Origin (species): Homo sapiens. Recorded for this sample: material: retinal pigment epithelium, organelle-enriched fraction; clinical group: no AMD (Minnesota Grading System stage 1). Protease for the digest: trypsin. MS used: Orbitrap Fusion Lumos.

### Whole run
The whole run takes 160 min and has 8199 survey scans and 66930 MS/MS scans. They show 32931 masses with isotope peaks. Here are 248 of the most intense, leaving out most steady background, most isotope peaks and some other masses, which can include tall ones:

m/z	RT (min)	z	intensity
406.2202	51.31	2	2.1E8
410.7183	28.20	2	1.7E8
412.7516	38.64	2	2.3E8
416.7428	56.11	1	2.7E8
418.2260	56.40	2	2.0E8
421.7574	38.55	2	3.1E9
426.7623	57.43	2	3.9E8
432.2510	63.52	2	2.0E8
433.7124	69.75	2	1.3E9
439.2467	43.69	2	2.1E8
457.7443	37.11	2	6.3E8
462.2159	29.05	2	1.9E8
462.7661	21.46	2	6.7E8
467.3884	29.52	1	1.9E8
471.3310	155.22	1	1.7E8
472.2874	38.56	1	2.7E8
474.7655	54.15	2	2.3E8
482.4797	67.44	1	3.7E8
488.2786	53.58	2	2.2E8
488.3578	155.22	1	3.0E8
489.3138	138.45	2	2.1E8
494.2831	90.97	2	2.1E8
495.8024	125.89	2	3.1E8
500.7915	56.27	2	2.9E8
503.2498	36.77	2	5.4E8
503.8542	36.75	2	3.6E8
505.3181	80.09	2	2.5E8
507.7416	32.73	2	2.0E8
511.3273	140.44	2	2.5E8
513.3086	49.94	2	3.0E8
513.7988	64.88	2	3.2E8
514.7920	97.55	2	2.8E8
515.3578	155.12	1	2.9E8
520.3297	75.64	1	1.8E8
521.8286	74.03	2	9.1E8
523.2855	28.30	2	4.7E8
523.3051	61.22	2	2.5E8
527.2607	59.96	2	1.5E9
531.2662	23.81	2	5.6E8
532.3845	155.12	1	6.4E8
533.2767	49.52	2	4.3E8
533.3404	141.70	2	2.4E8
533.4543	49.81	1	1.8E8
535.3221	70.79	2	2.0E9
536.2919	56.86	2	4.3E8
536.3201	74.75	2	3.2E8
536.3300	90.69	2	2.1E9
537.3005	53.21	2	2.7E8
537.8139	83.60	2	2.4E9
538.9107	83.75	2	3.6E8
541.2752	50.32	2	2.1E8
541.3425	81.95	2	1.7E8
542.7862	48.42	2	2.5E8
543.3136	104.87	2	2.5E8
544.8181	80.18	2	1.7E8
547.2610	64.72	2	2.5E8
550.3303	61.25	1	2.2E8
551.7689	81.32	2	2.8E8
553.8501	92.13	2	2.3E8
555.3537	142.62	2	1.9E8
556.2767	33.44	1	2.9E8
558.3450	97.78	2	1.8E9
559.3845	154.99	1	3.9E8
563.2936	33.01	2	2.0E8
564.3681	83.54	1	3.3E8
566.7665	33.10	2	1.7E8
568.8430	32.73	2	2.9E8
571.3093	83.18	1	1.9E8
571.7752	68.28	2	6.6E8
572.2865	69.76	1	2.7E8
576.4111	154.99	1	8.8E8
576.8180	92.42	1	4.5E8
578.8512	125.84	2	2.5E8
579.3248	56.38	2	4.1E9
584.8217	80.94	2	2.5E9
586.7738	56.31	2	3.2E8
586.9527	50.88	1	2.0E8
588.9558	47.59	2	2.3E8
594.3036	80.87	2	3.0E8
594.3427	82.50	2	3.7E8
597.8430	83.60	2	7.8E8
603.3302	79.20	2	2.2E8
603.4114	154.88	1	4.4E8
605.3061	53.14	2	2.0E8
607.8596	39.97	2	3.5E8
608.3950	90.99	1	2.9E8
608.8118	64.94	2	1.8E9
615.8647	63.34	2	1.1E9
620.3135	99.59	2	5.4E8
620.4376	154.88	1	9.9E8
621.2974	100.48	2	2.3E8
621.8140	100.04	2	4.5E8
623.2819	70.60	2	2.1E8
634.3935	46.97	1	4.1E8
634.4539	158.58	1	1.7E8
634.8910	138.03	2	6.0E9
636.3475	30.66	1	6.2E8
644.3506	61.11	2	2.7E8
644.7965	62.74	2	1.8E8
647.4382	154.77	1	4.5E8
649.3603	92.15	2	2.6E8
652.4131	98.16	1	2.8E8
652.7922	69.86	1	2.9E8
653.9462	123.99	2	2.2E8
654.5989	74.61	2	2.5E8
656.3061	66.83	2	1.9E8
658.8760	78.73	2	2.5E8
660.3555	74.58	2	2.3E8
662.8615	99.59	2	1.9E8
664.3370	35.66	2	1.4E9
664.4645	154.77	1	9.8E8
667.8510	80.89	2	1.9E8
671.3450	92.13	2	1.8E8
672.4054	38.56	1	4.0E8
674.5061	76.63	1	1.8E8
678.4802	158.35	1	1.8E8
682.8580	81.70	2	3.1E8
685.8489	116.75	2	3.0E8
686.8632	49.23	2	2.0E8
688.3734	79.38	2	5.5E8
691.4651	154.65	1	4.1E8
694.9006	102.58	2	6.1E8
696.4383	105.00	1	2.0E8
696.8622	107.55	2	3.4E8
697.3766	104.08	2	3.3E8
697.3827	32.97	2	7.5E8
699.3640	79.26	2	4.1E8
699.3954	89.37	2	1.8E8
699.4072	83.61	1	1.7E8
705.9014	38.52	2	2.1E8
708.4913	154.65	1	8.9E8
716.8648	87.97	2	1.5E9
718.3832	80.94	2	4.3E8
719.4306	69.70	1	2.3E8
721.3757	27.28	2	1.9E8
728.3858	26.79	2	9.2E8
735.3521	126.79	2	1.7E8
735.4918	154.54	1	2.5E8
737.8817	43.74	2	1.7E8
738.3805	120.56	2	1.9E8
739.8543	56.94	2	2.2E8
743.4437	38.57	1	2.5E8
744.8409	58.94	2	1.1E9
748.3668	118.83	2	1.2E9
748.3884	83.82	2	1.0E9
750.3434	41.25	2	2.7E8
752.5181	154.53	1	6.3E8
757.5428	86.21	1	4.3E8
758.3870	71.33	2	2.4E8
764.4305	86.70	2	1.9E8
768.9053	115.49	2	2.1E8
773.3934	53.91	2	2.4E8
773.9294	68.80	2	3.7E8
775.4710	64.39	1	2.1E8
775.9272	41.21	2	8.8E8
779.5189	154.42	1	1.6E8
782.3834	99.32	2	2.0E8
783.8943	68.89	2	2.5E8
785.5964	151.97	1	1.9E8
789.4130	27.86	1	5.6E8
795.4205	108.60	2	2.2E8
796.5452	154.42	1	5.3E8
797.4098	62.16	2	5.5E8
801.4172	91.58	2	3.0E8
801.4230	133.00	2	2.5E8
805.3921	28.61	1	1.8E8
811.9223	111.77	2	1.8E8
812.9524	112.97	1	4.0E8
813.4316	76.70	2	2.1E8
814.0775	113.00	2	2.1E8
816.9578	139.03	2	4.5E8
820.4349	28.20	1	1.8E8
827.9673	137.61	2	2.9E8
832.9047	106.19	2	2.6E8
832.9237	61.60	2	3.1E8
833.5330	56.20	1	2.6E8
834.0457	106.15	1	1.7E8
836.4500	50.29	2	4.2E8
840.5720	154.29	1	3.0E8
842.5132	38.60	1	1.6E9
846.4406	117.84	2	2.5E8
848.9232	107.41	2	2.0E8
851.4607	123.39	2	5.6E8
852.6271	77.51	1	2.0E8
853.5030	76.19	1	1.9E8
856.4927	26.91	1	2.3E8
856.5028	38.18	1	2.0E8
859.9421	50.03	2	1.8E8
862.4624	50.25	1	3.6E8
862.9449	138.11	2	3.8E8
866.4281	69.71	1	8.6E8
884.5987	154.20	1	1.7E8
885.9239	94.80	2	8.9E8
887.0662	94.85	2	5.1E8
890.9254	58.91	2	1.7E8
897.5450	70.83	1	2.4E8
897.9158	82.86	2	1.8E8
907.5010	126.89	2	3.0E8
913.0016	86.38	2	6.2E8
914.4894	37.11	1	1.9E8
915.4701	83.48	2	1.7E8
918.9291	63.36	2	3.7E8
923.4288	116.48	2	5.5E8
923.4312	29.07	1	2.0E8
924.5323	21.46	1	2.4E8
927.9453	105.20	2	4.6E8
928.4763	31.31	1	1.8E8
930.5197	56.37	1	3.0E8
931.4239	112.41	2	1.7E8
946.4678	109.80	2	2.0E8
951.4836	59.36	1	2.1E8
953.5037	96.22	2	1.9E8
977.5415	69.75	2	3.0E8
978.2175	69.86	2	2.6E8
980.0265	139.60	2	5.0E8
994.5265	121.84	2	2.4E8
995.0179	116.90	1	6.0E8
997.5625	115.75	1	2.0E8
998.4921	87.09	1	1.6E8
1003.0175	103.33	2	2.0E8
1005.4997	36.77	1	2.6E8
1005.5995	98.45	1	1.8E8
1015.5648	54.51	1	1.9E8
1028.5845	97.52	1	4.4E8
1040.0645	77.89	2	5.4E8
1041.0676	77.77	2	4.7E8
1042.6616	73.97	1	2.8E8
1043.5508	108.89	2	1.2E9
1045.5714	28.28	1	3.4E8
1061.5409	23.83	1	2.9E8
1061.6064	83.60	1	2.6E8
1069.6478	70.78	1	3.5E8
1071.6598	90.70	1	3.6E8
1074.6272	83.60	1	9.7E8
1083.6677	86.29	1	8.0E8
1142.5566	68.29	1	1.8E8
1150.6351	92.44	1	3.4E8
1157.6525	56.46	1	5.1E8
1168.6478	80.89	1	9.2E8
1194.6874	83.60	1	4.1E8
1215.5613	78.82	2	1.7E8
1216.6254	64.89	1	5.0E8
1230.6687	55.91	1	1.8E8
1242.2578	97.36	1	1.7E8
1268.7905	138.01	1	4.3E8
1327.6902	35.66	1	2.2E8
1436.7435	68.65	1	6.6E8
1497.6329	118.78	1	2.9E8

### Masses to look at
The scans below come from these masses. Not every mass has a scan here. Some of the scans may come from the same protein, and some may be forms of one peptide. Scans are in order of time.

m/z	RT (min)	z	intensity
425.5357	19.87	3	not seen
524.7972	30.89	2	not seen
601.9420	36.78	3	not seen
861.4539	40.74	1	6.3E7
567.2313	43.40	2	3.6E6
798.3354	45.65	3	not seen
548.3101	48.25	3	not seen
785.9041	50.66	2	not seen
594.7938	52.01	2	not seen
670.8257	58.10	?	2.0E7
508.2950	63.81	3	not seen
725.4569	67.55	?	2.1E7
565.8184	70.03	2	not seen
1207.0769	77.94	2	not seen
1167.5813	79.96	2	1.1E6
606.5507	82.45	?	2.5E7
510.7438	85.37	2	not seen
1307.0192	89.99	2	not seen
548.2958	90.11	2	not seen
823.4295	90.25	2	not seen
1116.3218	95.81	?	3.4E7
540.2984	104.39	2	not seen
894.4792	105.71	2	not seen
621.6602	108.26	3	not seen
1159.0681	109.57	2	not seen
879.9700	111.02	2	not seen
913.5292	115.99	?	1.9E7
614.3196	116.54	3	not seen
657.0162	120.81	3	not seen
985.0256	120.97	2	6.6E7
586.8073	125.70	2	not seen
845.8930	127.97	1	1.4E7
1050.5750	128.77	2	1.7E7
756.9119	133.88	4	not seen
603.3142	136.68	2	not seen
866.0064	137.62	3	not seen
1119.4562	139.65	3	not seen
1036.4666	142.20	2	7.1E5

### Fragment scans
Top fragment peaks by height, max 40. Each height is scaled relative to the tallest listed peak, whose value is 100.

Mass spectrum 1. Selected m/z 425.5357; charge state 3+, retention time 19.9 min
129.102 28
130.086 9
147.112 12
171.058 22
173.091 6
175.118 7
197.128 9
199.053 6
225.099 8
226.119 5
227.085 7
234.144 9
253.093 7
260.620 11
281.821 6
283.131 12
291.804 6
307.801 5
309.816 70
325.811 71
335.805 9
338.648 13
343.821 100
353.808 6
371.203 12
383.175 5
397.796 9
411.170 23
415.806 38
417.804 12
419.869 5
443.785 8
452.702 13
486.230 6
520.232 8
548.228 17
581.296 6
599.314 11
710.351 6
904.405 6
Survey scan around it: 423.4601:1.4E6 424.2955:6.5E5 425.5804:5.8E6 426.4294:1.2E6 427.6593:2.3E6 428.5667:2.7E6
Suggested sequence: M(ox)PPS(-h2o)HQLDHSK, probability 0.70
Source protein: Rho GTPase-activating protein 1 (ARHGAP1, Q07960), if the peptide is right
Ion assignments: y1-H2O at 129.10, b4 at 411.17, b5 at 548.23, b8^2+ at 452.70, b6^2+ at 338.65, y1 at 147.11, y3 at 371.20, y5 at 599.31, y2 at 234.14, y1-NH3 at 130.09, a5 at 520.23, b2-H2O at 227.09, b8 at 904.41, y4 at 486.23, y6-NH3 at 710.35, a4 at 383.18

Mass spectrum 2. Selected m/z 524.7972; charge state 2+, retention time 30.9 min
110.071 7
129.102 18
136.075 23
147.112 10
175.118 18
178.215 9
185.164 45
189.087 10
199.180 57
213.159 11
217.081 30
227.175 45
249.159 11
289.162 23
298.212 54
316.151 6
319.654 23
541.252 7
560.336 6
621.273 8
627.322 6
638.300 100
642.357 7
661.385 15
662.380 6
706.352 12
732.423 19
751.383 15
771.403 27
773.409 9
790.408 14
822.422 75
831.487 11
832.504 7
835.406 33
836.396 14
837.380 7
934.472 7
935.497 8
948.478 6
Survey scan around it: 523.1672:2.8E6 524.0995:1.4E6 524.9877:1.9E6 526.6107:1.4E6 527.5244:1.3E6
Suggested sequence: IIALPHDNR, probability 0.99
Source protein: WD repeat-containing protein 37 (WDR37, Q9Y2I8)
Ion assignments: y5 at 638.30, y7 at 822.42, a2 at 199.18, b3 at 298.21, b2 at 227.18, y5^2+ at 319.65, y2 at 289.16, y1 at 175.12, y6 at 751.38, y8 at 935.50, y5-NH3 at 621.27, y4 at 541.25, imm H at 110.07
Probably co-isolated: SEVATLTAAGK (2+, m/z 524.29): y1 at 147.11, b2 at 217.08, b3 at 316.15, y6 at 560.34, y7 at 661.39, y8 at 732.42

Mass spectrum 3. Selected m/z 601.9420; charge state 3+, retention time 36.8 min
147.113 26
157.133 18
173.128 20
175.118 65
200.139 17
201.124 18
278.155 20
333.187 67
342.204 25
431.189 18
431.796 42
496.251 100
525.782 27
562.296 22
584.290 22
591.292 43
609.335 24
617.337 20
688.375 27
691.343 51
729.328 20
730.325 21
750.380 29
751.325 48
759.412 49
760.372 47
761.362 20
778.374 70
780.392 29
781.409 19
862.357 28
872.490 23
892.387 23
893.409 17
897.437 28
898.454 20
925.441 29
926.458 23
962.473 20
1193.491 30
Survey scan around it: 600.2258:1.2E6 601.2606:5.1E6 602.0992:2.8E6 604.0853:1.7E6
Suggested sequence: RLEYESFQC(cam)GQQMK, probability 0.99
Source protein: Protein GOLM2 (GOLM2, Q6P4E1)
Ion assignments: b6 at 778.37, b5 at 691.34, y6 at 751.33, b6-H2O at 760.37, y5 at 591.29, a6 at 750.38, b7 at 925.44, y7-NH3 at 862.36, y1 at 147.11, b4 at 562.30, y2 at 278.16
Probably co-isolated: YLEHGEYEGNLYGTR (3+, m/z 600.94): y1 at 175.12, y3 at 333.19, y4 at 496.25, y5 at 609.34, b7 at 892.39

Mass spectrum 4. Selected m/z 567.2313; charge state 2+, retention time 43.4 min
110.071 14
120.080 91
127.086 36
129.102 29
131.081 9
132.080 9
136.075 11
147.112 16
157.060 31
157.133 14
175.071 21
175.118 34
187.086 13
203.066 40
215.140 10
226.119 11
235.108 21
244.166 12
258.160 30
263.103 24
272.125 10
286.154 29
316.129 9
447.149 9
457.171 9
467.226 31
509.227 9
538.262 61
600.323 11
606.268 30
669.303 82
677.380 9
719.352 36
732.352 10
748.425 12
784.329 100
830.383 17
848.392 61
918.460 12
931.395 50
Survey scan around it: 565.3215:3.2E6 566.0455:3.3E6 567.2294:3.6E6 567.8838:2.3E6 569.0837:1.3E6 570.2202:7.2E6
Suggested sequence: SDFDMAYER, probability 0.99
Source protein: Patatin-like phospholipase domain-containing protein 6 (PNPLA6, Q8IY17)
Ion assignments: y6 at 784.33, imm F at 120.08, y5 at 669.30, y4 at 538.26, y7 at 931.40, b2 at 203.07, y1 at 175.12, y3 at 467.23, y2-H2O at 286.15, DF internal at 263.10, a2 at 175.07, AY internal at 235.11, imm Y at 136.08, b4-H2O at 447.15

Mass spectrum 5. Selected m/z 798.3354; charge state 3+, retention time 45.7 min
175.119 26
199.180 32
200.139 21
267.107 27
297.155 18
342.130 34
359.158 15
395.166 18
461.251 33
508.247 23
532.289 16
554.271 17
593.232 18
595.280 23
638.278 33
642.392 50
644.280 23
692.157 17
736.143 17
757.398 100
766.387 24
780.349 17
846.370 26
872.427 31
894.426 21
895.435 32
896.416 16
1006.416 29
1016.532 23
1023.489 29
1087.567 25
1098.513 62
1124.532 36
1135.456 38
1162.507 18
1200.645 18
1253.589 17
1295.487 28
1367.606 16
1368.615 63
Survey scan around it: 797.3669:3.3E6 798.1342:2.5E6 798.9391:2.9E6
Suggested sequence: GPVYHEYC(cam)EC(cam)PEDPQAWQK, probability 0.99
Source protein: Protein O-glucosyltransferase 3 (POGLUT3, Q7Z4H8)
Ion assignments: y6 at 757.40, y9 at 1098.51, b9 at 1135.46, PED internal at 342.13, PEDPQA internal at 638.28, y3 at 461.25, y7 at 872.43, b8 at 1006.42, b10 at 1295.49, b7 at 846.37, YHEY internal at 593.23, PQA internal at 297.16, b5 at 554.27, y4 at 532.29

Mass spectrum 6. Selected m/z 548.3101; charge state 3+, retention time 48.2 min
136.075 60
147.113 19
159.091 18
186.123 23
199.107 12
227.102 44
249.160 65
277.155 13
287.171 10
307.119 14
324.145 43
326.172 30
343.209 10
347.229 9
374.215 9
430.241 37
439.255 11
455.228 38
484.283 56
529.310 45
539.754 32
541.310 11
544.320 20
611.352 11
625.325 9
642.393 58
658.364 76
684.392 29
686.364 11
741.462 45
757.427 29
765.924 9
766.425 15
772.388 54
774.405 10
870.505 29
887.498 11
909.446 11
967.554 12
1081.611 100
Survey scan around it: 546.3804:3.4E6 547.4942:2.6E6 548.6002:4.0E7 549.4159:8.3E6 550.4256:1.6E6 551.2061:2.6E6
Suggested sequence: no peptide assigned
Several fragments fit a peptide of similar m/z: LYTGKPNLVNGLQAR (3+, m/z 548.64): b2 at 277.16, y3 at 374.22, y5 at 544.32, y6 at 658.36, y7 at 757.43, b8 at 887.50, y10 at 1081.61

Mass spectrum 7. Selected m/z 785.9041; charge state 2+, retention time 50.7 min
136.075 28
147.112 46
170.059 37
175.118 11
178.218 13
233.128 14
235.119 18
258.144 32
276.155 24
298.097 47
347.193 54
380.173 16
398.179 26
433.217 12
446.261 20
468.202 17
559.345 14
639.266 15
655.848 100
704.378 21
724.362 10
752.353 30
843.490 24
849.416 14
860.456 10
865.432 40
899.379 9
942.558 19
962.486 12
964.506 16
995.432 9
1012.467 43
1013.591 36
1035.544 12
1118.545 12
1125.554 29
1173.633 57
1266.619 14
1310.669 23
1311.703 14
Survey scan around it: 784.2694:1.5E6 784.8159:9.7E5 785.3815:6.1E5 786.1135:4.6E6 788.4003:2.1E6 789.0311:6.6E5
Suggested sequence: YPHC(cam)AVNGLLVAEK, probability 0.99
Source protein: ER membrane protein complex subunit 8 (EMC8, O43402)
Ion assignments: y12^2+ at 655.85, y11 at 1173.63, y3 at 347.19, HC(cam) internal at 298.10, y1 at 147.11, b9 at 1012.47, y10 at 1013.59, y2-H2O at 258.14, b10 at 1125.55, imm Y at 136.08, b3 at 398.18, y2 at 276.16, y8 at 843.49, y12 at 1310.67, y13^2+ at 704.38, y4 at 446.26, y9 at 942.56, PH internal at 235.12, HC(cam)AV internal at 468.20, b3-H2O at 380.17, a2 at 233.13, y5 at 559.35, b9-NH3 at 995.43, b8 at 899.38

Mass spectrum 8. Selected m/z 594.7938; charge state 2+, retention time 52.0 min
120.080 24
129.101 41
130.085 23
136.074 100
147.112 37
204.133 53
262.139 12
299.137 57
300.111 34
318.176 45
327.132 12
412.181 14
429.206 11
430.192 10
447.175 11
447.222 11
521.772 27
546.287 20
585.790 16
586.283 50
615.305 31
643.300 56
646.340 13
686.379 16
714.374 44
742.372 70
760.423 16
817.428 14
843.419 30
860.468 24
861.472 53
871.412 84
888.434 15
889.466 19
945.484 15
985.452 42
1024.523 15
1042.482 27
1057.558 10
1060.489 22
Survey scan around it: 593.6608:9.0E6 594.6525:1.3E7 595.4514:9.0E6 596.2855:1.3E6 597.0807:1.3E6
Suggested sequence: C(pyrocam)RFPVVENGK, probability 0.75
Source protein: Membrane cofactor protein (CD46, P15529), if the peptide is right
Ion assignments: b7 at 871.41, b6 at 742.37, b5 at 643.30, y2 at 204.13, parent-NH3^2+ at 586.28, y3 at 318.18, a6 at 714.37, b8 at 985.45, y1-H2O at 129.10, y1 at 147.11, b2 at 300.11, a5 at 615.31, a7 at 843.42, b9 at 1042.48, imm F at 120.08, y1-NH3 at 130.09, y5 at 546.29, y8 at 889.47, parent-H2O^2+ at 585.79, y4-H2O at 429.21, y4 at 447.22, b3 at 447.18, y4-NH3 at 430.19

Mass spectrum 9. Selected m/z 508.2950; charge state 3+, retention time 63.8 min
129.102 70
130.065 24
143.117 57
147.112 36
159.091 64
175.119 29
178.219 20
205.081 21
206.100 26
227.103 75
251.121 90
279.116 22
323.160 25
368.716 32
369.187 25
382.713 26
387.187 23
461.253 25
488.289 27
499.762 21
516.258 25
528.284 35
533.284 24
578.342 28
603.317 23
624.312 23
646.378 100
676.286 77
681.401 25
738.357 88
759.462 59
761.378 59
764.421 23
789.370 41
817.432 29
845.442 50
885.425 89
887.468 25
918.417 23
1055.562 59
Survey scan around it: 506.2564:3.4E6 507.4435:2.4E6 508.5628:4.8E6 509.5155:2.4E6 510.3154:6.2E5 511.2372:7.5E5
Suggested sequence: KAHQLWLSVEALK, probability 0.90
Source protein: MICOS complex subunit MIC60 (IMMT, Q16891)
Ion assignments: y6 at 646.38, y1-H2O at 129.10, imm W at 159.09, y7 at 759.46, y1 at 147.11, b5 at 578.34, b6^2+ at 382.71, b6 at 764.42, SVEA internal at 387.19
Probably co-isolated: MFNYAGWK (2+, m/z 508.74): b2 at 279.12, y4 at 461.25, y5 at 624.31, y6 at 738.36, y7 at 885.43

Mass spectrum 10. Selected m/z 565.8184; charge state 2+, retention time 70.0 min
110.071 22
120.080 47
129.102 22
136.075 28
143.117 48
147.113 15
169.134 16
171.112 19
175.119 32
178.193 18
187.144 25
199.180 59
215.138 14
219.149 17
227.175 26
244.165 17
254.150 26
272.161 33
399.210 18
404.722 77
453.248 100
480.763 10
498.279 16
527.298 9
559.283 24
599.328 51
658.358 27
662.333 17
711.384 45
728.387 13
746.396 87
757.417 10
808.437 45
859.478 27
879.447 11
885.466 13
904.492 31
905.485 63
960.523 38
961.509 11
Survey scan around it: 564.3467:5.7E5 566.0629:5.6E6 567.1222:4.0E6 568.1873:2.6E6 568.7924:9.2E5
Suggested sequence: GITLFTVSHR, probability 0.99
Source protein: ATP-binding cassette sub-family D member 3 (ABCD3, P28288)
Ion assignments: y6 at 746.40, y5 at 599.33, a2 at 143.12, imm F at 120.08, y8 at 960.52, b3 at 272.16, y1 at 175.12, y7 at 859.48, b3-H2O at 254.15, IT-CO internal at 187.14, imm H at 110.07, b2 at 171.11, y3 at 399.21, a3 at 244.17, y4 at 498.28, IT internal at 215.14, y6-H2O at 728.39, y8^2+ at 480.76

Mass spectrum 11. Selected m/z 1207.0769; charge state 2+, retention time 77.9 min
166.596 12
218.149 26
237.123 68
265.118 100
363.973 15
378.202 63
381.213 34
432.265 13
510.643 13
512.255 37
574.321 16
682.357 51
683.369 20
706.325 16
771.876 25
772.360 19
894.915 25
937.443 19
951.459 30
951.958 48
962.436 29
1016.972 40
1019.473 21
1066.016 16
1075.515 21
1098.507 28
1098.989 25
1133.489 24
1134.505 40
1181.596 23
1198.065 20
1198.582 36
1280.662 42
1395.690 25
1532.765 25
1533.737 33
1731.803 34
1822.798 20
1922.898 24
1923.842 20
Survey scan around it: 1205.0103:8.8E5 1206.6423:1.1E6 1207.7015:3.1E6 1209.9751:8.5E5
Suggested sequence: TYILTC(cam)EHDVLRDDGIMYAK, probability 0.99
Source protein: Neutral cholesterol ester hydrolase 1 (NCEH1, Q6PIU2)
Ion assignments: b2 at 265.12, a2 at 237.12, b3 at 378.20, y6 at 682.36, b16^2+ M+1 at 951.96, y11 at 1280.66, b17^2+ at 1016.97, y4 at 512.26, y3 at 381.21, b14 at 1731.80, b16^2+ at 951.46, b18^2+ at 1098.51, y2 at 218.15, b15^2+ at 894.92, y13 at 1532.77, y12 at 1395.69, b9 at 1133.49, y10 at 1181.60, parent-H2O^2+ at 1198.07, b5-H2O at 574.32, y18-H2O^2+ at 1066.02

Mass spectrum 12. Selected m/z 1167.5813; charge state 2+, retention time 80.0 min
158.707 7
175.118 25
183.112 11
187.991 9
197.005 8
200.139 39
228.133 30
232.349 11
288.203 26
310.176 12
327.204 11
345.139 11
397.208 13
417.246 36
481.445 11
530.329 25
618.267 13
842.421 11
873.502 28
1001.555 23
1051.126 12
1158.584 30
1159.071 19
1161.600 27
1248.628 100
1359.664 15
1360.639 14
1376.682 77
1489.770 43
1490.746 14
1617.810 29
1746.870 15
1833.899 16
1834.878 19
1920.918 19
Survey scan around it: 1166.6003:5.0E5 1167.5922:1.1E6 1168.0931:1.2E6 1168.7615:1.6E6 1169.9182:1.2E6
Suggested sequence: QVVSSSEQLQSC(cam)QTEIIELR, probability 0.99
Ion assignments: y10 at 1248.63, y11 at 1376.68, y12 at 1489.77, a2 at 200.14, y3 at 417.25, parent-H2O^2+ at 1158.58, b2 at 228.13, y13 at 1617.81, y7 at 873.50, y9 at 1161.60, y2 at 288.20, y4 at 530.33, y1 at 175.12, y8 at 1001.56, parent-NH3^2+ at 1159.07, y16 at 1920.92, y15 at 1833.90, y14 at 1746.87, y11-NH3 at 1359.66, b4-NH3 at 397.21, b3-NH3 at 310.18, b3 at 327.20, SEQ internal at 345.14

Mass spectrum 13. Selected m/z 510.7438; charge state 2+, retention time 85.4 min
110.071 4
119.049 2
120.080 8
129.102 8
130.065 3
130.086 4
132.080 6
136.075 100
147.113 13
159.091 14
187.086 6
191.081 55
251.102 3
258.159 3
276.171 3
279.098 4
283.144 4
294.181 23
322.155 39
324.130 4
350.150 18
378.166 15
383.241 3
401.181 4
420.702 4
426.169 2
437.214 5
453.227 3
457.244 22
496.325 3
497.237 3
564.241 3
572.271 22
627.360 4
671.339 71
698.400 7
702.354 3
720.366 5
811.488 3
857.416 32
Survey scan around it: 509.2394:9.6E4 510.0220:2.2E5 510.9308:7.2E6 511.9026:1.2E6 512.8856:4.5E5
Suggested sequence: YWVDYFK, probability 0.99
Source protein: Neutral cholesterol ester hydrolase 1 (NCEH1, Q6PIU2)
Ion assignments: imm Y at 136.08, y5 at 671.34, a2 at 322.16, y6 at 857.42, y2 at 294.18, y3 at 457.24, y4 at 572.27, b2 at 350.15, VDY internal at 378.17, imm W at 159.09, y1 at 147.11, y1-H2O at 129.10, imm F at 120.08, WVD internal at 401.18, y1-NH3 at 130.09, DY internal at 279.10, y6-NH3^2+ at 420.70, b4 at 564.24, y2-H2O at 276.17, DY-CO internal at 251.10, DYF internal at 426.17
Probably co-isolated: EGHLPSVLAMIHVK (3+, m/z 510.95): b3 at 324.13, y3 at 383.24, b4 at 437.21, y4 at 496.33, y5 at 627.36, y6 at 698.40, b7 at 720.37, y7 at 811.49

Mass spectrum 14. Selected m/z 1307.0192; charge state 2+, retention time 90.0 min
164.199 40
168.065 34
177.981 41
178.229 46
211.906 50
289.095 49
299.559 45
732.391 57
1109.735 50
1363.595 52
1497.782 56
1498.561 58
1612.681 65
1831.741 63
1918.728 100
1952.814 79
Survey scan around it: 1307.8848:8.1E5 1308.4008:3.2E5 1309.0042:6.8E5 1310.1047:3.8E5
Suggested sequence: C(cam)FC(cam)QVSGYLDDC(cam)TC(cam)DVETIDR, probability 0.60
Source protein: ERO1-like protein alpha (ERO1A, Q96HE7), if the peptide is right
Ion assignments: y15 at 1831.74, y12 at 1498.56, y6 at 732.39

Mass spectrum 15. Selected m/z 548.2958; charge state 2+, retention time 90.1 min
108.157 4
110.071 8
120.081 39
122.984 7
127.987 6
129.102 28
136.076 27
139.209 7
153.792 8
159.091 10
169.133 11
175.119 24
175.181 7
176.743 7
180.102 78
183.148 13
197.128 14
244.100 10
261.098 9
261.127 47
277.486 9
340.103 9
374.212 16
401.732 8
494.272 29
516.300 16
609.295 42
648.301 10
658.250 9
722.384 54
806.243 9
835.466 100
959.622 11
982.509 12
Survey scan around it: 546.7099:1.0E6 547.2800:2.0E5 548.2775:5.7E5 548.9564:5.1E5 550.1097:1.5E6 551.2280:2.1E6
Suggested sequence: LM(ox)LLDATFR, probability 0.99
Source protein: Neutral cholesterol ester hydrolase 1 (NCEH1, Q6PIU2)
Ion assignments: y7 at 835.47, y6 at 722.38, b2 at 261.13, y5 at 609.30, imm F at 120.08, y4 at 494.27, y1 at 175.12, b3 at 374.21, parent-CH4SO^2+ at 516.30, b2-CH4SO at 197.13, y8 at 982.51

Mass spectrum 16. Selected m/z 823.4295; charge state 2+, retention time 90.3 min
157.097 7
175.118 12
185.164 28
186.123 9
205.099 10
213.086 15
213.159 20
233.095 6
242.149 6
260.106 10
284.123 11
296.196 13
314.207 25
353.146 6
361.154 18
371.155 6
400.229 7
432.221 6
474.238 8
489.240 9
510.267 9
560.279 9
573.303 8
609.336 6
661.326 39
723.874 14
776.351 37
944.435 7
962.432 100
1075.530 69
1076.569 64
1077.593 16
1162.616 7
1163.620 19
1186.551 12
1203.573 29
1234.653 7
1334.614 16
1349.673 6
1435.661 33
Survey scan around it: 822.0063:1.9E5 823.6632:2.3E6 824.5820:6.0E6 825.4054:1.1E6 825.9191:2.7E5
Suggested sequence: TVKLQIWDTAGQER selected as M+1, probability 0.55; alternatively TVKLQ(deam)IWDTAGQER, probability 0.30; alternatively TVLKQIWDTAGQER selected as M+1, probability 0.05
Source protein: Ras-related protein Rab-4B (RAB4B, P61018)
Ion assignments (first sequence): y8 at 962.43, y9 at 1075.53, y6 at 661.33, y7 at 776.35, y10 at 1203.57, y1 at 175.12, y10-NH3 at 1186.55, y5 at 560.28, y4 at 489.24, y8-H2O at 944.44, LQ internal at 242.15, y3 at 432.22

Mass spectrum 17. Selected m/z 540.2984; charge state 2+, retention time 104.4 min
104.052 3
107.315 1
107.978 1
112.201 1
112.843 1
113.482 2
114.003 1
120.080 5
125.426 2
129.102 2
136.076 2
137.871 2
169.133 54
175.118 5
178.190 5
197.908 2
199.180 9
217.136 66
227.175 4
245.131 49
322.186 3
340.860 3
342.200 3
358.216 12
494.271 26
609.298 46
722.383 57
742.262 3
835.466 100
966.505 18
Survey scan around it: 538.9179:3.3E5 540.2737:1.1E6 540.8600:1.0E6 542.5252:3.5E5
Compared with scan 15, this peptide measures about 15.99 Da lighter. Shared peaks include that scan's y1, y4, y5, y6 and y7. Shifted by that mass: that scan's b2 to 245.13, b3 to 358.22, y8 to 966.51.
Suggested sequence: LMLLDATFR, probability 0.99
Source protein: Neutral cholesterol ester hydrolase 1 (NCEH1, Q6PIU2)
Ion assignments: y7 at 835.47, a2 at 217.14, y6 at 722.38, b2 at 245.13, y5 at 609.30, y4 at 494.27, y8 at 966.51, b3 at 358.22, LL-CO internal at 199.18, y1 at 175.12, imm F at 120.08, LL internal at 227.18, imm M at 104.05, LLD internal at 342.20, y2 at 322.19

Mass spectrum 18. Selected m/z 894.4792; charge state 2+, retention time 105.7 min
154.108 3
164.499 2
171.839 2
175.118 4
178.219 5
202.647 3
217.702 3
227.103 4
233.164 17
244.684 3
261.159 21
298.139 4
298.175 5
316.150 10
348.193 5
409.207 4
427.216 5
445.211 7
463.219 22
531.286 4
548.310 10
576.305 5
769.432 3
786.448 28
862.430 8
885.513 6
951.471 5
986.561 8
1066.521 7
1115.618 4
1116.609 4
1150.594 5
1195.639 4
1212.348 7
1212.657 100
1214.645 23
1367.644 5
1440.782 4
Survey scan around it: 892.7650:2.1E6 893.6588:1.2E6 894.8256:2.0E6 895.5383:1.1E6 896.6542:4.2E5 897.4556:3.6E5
Suggested sequence: FLSDIPETVPLSTVNR, probability 0.99
Source protein: 3-ketoacyl-CoA thiolase, peroxisomal (ACAA1, P09110)
Ion assignments: b11 at 1212.66, y7 at 786.45, b4 at 463.22, b2 at 261.16, a2 at 233.16, a5 at 548.31, LSD internal at 316.15, y9 at 986.56, b4-H2O at 445.21, y8 at 885.51, b5 at 576.31, TVP internal at 298.18, PETV internal at 427.22, b3 at 348.19, y10 at 1115.62, y11-NH3 at 1195.64, y13 at 1440.78, LSD-H2O internal at 298.14, PE internal at 227.10, y1 at 175.12, y7-NH3 at 769.43

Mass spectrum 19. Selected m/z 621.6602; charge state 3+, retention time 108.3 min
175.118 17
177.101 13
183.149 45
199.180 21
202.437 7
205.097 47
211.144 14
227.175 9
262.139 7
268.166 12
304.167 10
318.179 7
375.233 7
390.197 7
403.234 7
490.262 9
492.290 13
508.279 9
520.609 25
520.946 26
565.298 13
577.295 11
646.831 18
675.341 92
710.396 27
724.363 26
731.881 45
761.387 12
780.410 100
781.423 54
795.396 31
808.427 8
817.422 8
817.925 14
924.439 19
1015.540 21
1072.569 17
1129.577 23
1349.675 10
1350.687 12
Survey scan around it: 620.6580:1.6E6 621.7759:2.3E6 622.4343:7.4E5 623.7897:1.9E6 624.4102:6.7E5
Suggested sequence: FGVPLGYGGPHAAFFAVR, probability 0.99
Source protein: Glycine dehydrogenase (decarboxylating), mitochondrial (GLDC, P23378)
Ion assignments: y15^2+ at 780.41, y13^2+ at 675.34, y7 at 781.42, b2 at 205.10, PL-CO internal at 183.15, y14^2+ at 731.88, b16^2+ at 795.40, y6 at 710.40, y15^3+ M+1 at 520.95, y15^3+ at 520.61, y11 at 1129.58, y9 at 1015.54, y12^2+ at 646.83, y10 at 1072.57, y1 at 175.12, PL internal at 211.14, y4 at 492.29, y11^2+ at 565.30, a2 at 177.10, y13 M+1 at 1350.69, PLG internal at 268.17, b12^2+ at 577.30, y13 at 1349.68, b3 at 304.17, y9^2+ at 508.28, FAV internal at 318.18

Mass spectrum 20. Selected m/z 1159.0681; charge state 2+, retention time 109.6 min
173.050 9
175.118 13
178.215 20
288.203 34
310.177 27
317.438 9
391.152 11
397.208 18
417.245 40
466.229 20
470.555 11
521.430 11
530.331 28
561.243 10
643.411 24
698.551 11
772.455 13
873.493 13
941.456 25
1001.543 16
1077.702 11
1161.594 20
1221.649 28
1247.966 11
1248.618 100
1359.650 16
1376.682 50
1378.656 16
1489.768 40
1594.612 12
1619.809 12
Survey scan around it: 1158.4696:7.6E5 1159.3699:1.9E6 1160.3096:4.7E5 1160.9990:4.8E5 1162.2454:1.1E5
Compared with scan 12, this peptide measures about 17.03 Da lighter. The peaks in common include that scan's y2, y3, y4, y7, y9, y10, y11 and y12. Shifted by that mass: scan 12's b3 to 310.18.
Suggested sequence: (pyro)-QVVSSSEQLQSC(cam)QTEIIELR, probability 0.99
Ion assignments: y10 at 1248.62, y11 at 1376.68, y3 at 417.25, y12 at 1489.77, y2 at 288.20, y4 at 530.33, b3 at 310.18, b9 at 941.46, y5 at 643.41, y9 at 1161.59, b5-H2O at 466.23, b4 at 397.21, y11-NH3 at 1359.65, y1 at 175.12, y6 at 772.46, y7 at 873.49

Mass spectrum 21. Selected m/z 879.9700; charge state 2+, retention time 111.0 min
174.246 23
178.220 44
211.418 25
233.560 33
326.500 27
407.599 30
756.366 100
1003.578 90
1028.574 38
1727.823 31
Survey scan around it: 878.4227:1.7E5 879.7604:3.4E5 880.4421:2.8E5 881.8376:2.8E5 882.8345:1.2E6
Suggested sequence: (pyro)-QYRPLDPLVPMPPPR, probability 0.60
Source protein: Ral guanine nucleotide dissociation stimulator-like 2 (RGL2, O15211), if the peptide is right
Ion assignments: b6 at 756.37, y9 at 1003.58

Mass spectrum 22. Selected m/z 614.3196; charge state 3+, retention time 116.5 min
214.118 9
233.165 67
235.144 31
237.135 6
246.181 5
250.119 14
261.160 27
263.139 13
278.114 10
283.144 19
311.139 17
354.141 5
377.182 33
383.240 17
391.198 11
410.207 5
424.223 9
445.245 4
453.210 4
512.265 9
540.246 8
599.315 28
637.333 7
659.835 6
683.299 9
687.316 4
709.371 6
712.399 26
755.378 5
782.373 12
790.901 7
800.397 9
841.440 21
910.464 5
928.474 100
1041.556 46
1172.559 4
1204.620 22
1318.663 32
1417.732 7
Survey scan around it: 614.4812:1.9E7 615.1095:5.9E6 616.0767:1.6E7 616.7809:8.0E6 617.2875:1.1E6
Suggested sequence: IFYVNYLSELSEHVK, probability 0.99
Source protein: Rho GTPase-activating protein 1 (ARHGAP1, Q07960)
Ion assignments: y8 at 928.47, a2 at 233.17, y9 at 1041.56, YVN internal at 377.18, y11 at 1318.66, YV-CO internal at 235.14, y5 at 599.32, b2 at 261.16, y6 at 712.40, y10 at 1204.62, y7 at 841.44, FY-CO internal at 283.14, FY internal at 311.14, y3 at 383.24, NY-CO internal at 250.12, YV internal at 263.14, NYL internal at 391.20, NY internal at 278.11, VN internal at 214.12, b6 at 800.40, b3 at 424.22, YVNY internal at 540.25, b5 at 637.33, y13^2+ at 790.90, y12 at 1417.73, y11^2+ at 659.84, HV internal at 237.14, y12^2+ at 709.37, y8-H2O at 910.46, SEH internal at 354.14, y2 at 246.18, FYV internal at 410.21, SEHV internal at 453.21

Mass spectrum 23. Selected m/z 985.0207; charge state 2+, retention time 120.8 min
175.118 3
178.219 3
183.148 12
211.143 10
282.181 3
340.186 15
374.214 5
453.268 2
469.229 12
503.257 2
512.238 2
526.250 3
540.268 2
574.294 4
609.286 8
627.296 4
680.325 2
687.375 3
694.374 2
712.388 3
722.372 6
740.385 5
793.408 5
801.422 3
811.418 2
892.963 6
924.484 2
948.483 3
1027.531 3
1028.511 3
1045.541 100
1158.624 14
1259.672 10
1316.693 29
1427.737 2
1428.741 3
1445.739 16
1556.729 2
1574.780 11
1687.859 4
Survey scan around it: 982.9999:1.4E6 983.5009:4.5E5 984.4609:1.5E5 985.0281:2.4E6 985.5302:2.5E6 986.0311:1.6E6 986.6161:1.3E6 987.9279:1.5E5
Suggested sequence: IAPLEEGTLPFNLAEAQR, probability 0.99
Source protein: Electrogenic aspartate/glutamate antiporter SLC25A13, mitochondrial (SLC25A13, Q9UJS0)
Ion assignments: y9 at 1045.54, y12 at 1316.69, y13 at 1445.74, PLE internal at 340.19, y10 at 1158.62, PL-CO internal at 183.15, PLEE internal at 469.23, y14 at 1574.78, y11 at 1259.67, PL internal at 211.14, y16^2+ at 892.96, y3 at 374.21, b8-H2O at 793.41, PLEEGT internal at 627.30, y15 at 1687.86, y5 at 574.29, b3 at 282.18, y1 at 175.12, y9-NH3 at 1028.51, y6 at 687.38, y7 at 801.42, PLEEG internal at 526.25, y13-H2O M+1 at 1428.74, y8 at 948.48, y9-H2O at 1027.53, y4 at 503.26, y13-H2O at 1427.74, b8 at 811.42

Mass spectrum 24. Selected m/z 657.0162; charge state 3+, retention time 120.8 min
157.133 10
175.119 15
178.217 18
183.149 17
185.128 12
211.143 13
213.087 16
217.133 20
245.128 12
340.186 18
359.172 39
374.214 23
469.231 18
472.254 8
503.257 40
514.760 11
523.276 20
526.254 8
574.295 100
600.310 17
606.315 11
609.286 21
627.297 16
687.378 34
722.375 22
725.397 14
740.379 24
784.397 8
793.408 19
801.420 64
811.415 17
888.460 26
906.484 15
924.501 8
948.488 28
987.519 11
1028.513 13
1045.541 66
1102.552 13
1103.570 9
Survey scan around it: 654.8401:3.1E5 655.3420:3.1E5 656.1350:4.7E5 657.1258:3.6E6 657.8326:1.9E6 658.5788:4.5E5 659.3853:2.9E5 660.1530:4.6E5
The same neutral mass as scan 23, at another charge and at about the same time. The peaks in common include scan 23's y1, y3, y4, y5, y6, y7, y8 and y9.
Suggested sequence: IAPLEEGTLPFNLAEAQR, probability 0.99
Source protein: Electrogenic aspartate/glutamate antiporter SLC25A13, mitochondrial (SLC25A13, Q9UJS0)
Ion assignments: y5 at 574.30, y9 at 1045.54, y7 at 801.42, y4 at 503.26, PFN internal at 359.17, y6 at 687.38, y8 at 948.49, y3 at 374.21, PF-CO internal at 217.13, y9^2+ at 523.28, b8-H2O at 793.41, PLE internal at 340.19, PLEE internal at 469.23, b8 at 811.42, PL-CO internal at 183.15, PLEEGT internal at 627.30, b9-H2O at 906.48, y1 at 175.12, PL internal at 211.14, y9-NH3 at 1028.51, b2 at 185.13, PF internal at 245.13, y9-NH3^2+ at 514.76, a2 at 157.13, LPFN internal at 472.25, b9 at 924.50, y7-NH3 at 784.40, PLEEG internal at 526.25

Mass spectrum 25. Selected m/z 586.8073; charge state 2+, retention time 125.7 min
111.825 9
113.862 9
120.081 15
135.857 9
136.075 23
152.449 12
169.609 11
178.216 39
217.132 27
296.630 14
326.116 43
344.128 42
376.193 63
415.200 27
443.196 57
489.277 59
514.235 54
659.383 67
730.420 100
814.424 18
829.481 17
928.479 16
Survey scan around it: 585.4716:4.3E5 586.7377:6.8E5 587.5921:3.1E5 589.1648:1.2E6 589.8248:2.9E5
Suggested sequence: C(pyrocam)TVVAAVLGSGR, probability 0.40
Source protein: NLR family member X1 (NLRX1, Q86UT6), if the peptide is right
Ion assignments: y8 at 730.42, y7 at 659.38, y4 at 376.19, y5 at 489.28, b4 at 443.20, b5 at 514.24, b3-H2O at 326.12, b3 at 344.13, a4 at 415.20, y9 at 829.48

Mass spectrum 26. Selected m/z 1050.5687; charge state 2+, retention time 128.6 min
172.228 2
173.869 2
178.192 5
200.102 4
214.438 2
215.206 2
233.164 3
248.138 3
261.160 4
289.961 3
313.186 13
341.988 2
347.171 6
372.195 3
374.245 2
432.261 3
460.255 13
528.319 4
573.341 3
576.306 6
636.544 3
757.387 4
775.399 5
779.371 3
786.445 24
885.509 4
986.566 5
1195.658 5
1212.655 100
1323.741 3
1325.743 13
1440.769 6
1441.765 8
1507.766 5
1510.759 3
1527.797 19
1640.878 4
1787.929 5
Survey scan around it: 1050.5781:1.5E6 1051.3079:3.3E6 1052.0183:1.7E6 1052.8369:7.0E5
Compared with scan 18, this peptide measures about 312.18 Da heavier. The peaks in common include scan 18's y7, y8, y9 and y13. Shifted by that mass: that scan's b2 to 573.34 (b5 here), b4 to 775.40 (b7 here).
Suggested sequence: IAQFLSDIPETVPLSTVNR, probability 0.99
Source protein: 3-ketoacyl-CoA thiolase, peroxisomal (ACAA1, P09110)
Ion assignments: y11 at 1212.66, y7 at 786.45, y14 at 1527.80, b4 at 460.26, b3 at 313.19, y12 at 1325.74, y13 M+1 at 1441.77, y13 at 1440.77, y5 at 576.31, AQF internal at 347.17, b7 at 775.40, y9 at 986.57, y16 at 1787.93, y15 at 1640.88, y8 at 885.51, AQ internal at 200.10, FL internal at 261.16, b7-H2O at 757.39, b5 at 573.34, y14-NH3 at 1510.76, a4 at 432.26, FL-CO internal at 233.16

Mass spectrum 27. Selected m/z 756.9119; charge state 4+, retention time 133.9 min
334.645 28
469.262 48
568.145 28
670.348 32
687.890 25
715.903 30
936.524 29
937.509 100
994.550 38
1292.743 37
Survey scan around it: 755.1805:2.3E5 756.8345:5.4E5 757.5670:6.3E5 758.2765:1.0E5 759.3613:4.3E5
Suggested sequence: LLSHC(cam)LLVTLAAHLPAEFTPAVHASLDK, probability 0.60
Source protein: Hemoglobin subunit alpha (HBA1, P69905) (or a close relative), if the peptide is right
Ion assignments: y9 at 937.51, y9^2+ at 469.26, y19^2+ at 994.55, b12 at 1292.74, y6 at 670.35, b8 at 936.52

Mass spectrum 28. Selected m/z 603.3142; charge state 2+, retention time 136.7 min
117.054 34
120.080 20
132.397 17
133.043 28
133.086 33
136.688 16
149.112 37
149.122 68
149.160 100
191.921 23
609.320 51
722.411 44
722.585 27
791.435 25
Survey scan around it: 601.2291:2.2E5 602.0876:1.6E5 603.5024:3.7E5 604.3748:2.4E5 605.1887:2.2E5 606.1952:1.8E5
Suggested sequence: (pyro)-QVLC(cam)LYDLAK, probability 0.60
Source protein: Spatacsin (SPG11, Q96JI7), if the peptide is right
Ion assignments: y5 at 609.32, y6 at 722.41, imm C(cam) at 133.04

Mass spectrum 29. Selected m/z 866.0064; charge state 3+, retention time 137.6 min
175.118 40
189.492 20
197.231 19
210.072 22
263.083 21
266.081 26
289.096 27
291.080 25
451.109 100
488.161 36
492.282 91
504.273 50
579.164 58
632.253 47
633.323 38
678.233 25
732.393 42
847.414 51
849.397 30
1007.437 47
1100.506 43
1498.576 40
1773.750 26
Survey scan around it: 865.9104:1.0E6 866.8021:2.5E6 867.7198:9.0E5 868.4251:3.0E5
Suggested sequence: C(pyrocam)FC(cam)QVSGYLDDC(cam)TC(cam)DVETIDR, probability 0.75
Source protein: ERO1-like protein alpha (ERO1A, Q96HE7), if the peptide is right
Ion assignments: b3 at 451.11, b4 at 579.16, y7 at 847.41, y4 at 504.27, y8 at 1007.44, y6 at 732.39, y1 at 175.12, y12 at 1498.58, y5 at 633.32, C(cam)Q internal at 289.10, b5 at 678.23, b2 at 291.08, a2 at 263.08

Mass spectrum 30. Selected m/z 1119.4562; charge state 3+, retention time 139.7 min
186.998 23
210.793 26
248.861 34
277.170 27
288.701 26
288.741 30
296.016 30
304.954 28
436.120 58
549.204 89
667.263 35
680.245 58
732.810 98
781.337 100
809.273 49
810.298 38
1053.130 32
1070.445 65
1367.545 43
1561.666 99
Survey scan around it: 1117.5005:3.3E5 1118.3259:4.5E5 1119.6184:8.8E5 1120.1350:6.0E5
Suggested sequence: C(pyrocam)EYLMELM(ox)TPAAC(cam)PEPPPEAPTEDDHDEL, probability 0.35
Source protein: Glucosidase 2 subunit beta (PRKCSH, P14314), if the peptide is right
Ion assignments: y14^2+ at 781.34, y14 at 1561.67, y13^2+ at 732.81, b4 at 549.20, y9 at 1070.45, b5 at 680.25, b3 at 436.12, b6 at 809.27, y12 at 1367.55

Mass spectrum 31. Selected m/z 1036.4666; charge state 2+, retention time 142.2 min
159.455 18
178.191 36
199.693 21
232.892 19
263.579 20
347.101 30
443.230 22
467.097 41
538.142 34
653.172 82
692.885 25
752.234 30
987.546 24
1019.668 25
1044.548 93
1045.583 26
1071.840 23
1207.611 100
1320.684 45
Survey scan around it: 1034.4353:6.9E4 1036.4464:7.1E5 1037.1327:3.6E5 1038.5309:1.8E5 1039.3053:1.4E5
Suggested sequence: C(pyrocam)YC(cam)ADVIYPMAVVATAER, probability 0.40
Source protein: mRNA export factor RAE1 (RAE1, P78406), if the peptide is right
Ion assignments: y11 at 1207.61, y10 at 1044.55, b5 at 653.17, y12 at 1320.68, b3 at 467.10, b4 at 538.14, C(cam)AD internal at 347.10, b6 at 752.23

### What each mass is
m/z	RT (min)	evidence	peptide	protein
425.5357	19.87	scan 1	M(ox)PPS(-h2o)HQLDHSK (uncertain)	ARHGAP1, if the peptide is right
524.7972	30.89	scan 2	IIALPHDNR	WDR37
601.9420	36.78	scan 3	RLEYESFQC(cam)GQQMK	GOLM2
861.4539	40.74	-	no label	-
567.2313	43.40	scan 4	SDFDMAYER	PNPLA6
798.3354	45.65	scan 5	GPVYHEYC(cam)EC(cam)PEDPQAWQK	POGLUT3
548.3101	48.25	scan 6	no label	-
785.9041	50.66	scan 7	YPHC(cam)AVNGLLVAEK	EMC8
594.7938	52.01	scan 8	C(pyrocam)RFPVVENGK (uncertain)	CD46, if the peptide is right
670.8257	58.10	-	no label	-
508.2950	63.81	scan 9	KAHQLWLSVEALK	IMMT
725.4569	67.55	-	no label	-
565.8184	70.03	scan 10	GITLFTVSHR	ABCD3
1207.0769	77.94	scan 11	TYILTC(cam)EHDVLRDDGIMYAK	NCEH1
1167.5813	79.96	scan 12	QVVSSSEQLQSC(cam)QTEIIELR	-
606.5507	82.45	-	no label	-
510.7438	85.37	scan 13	YWVDYFK	NCEH1
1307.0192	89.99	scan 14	C(cam)FC(cam)QVSGYLDDC(cam)TC(cam)DVETIDR (uncertain)	ERO1A, if the peptide is right
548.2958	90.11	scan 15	LM(ox)LLDATFR	NCEH1
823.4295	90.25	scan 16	TVKLQIWDTAGQER selected as M+1 (uncertain)	RAB4B
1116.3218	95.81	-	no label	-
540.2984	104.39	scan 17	LMLLDATFR	NCEH1
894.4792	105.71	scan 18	FLSDIPETVPLSTVNR	ACAA1
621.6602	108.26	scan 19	FGVPLGYGGPHAAFFAVR	GLDC
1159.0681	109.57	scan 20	(pyro)-QVVSSSEQLQSC(cam)QTEIIELR	-
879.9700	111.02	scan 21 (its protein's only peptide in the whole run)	(pyro)-QYRPLDPLVPMPPPR (uncertain)	RGL2, if the peptide is right (rests on one peptide)
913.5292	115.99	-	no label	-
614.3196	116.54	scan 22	IFYVNYLSELSEHVK	ARHGAP1
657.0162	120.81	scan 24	IAPLEEGTLPFNLAEAQR	SLC25A13
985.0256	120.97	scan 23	IAPLEEGTLPFNLAEAQR	SLC25A13
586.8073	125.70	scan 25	C(pyrocam)TVVAAVLGSGR (only a guess)	NLRX1, if the peptide is right
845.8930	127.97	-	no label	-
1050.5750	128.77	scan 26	IAQFLSDIPETVPLSTVNR	ACAA1
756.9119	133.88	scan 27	LLSHC(cam)LLVTLAAHLPAEFTPAVHASLDK (uncertain)	HBA1 (or a close relative), if the peptide is right
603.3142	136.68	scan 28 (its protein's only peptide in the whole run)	(pyro)-QVLC(cam)LYDLAK (uncertain)	SPG11, if the peptide is right (rests on one peptide)
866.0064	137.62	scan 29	C(pyrocam)FC(cam)QVSGYLDDC(cam)TC(cam)DVETIDR (uncertain)	ERO1A, if the peptide is right
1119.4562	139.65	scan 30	C(pyrocam)EYLMELM(ox)TPAAC(cam)PEPPPEAPTEDDHDEL (only a guess)	PRKCSH, if the peptide is right
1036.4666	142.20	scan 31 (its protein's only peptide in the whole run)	C(pyrocam)YC(cam)ADVIYPMAVVATAER (only a guess)	RAE1, if the peptide is right (rests on one peptide)

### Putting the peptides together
- Scans 11, 13, 15 and 17: 3 peptides of Neutral cholesterol ester hydrolase 1 (NCEH1, Q6PIU2). These scans cover residues 33-41, 251-257 and 340-359 of its 408 residues.
- Scans 18 and 26: 2 peptides of 3-ketoacyl-CoA thiolase, peroxisomal (ACAA1, P09110). These scans cover residues 103-121 of its 424 residues.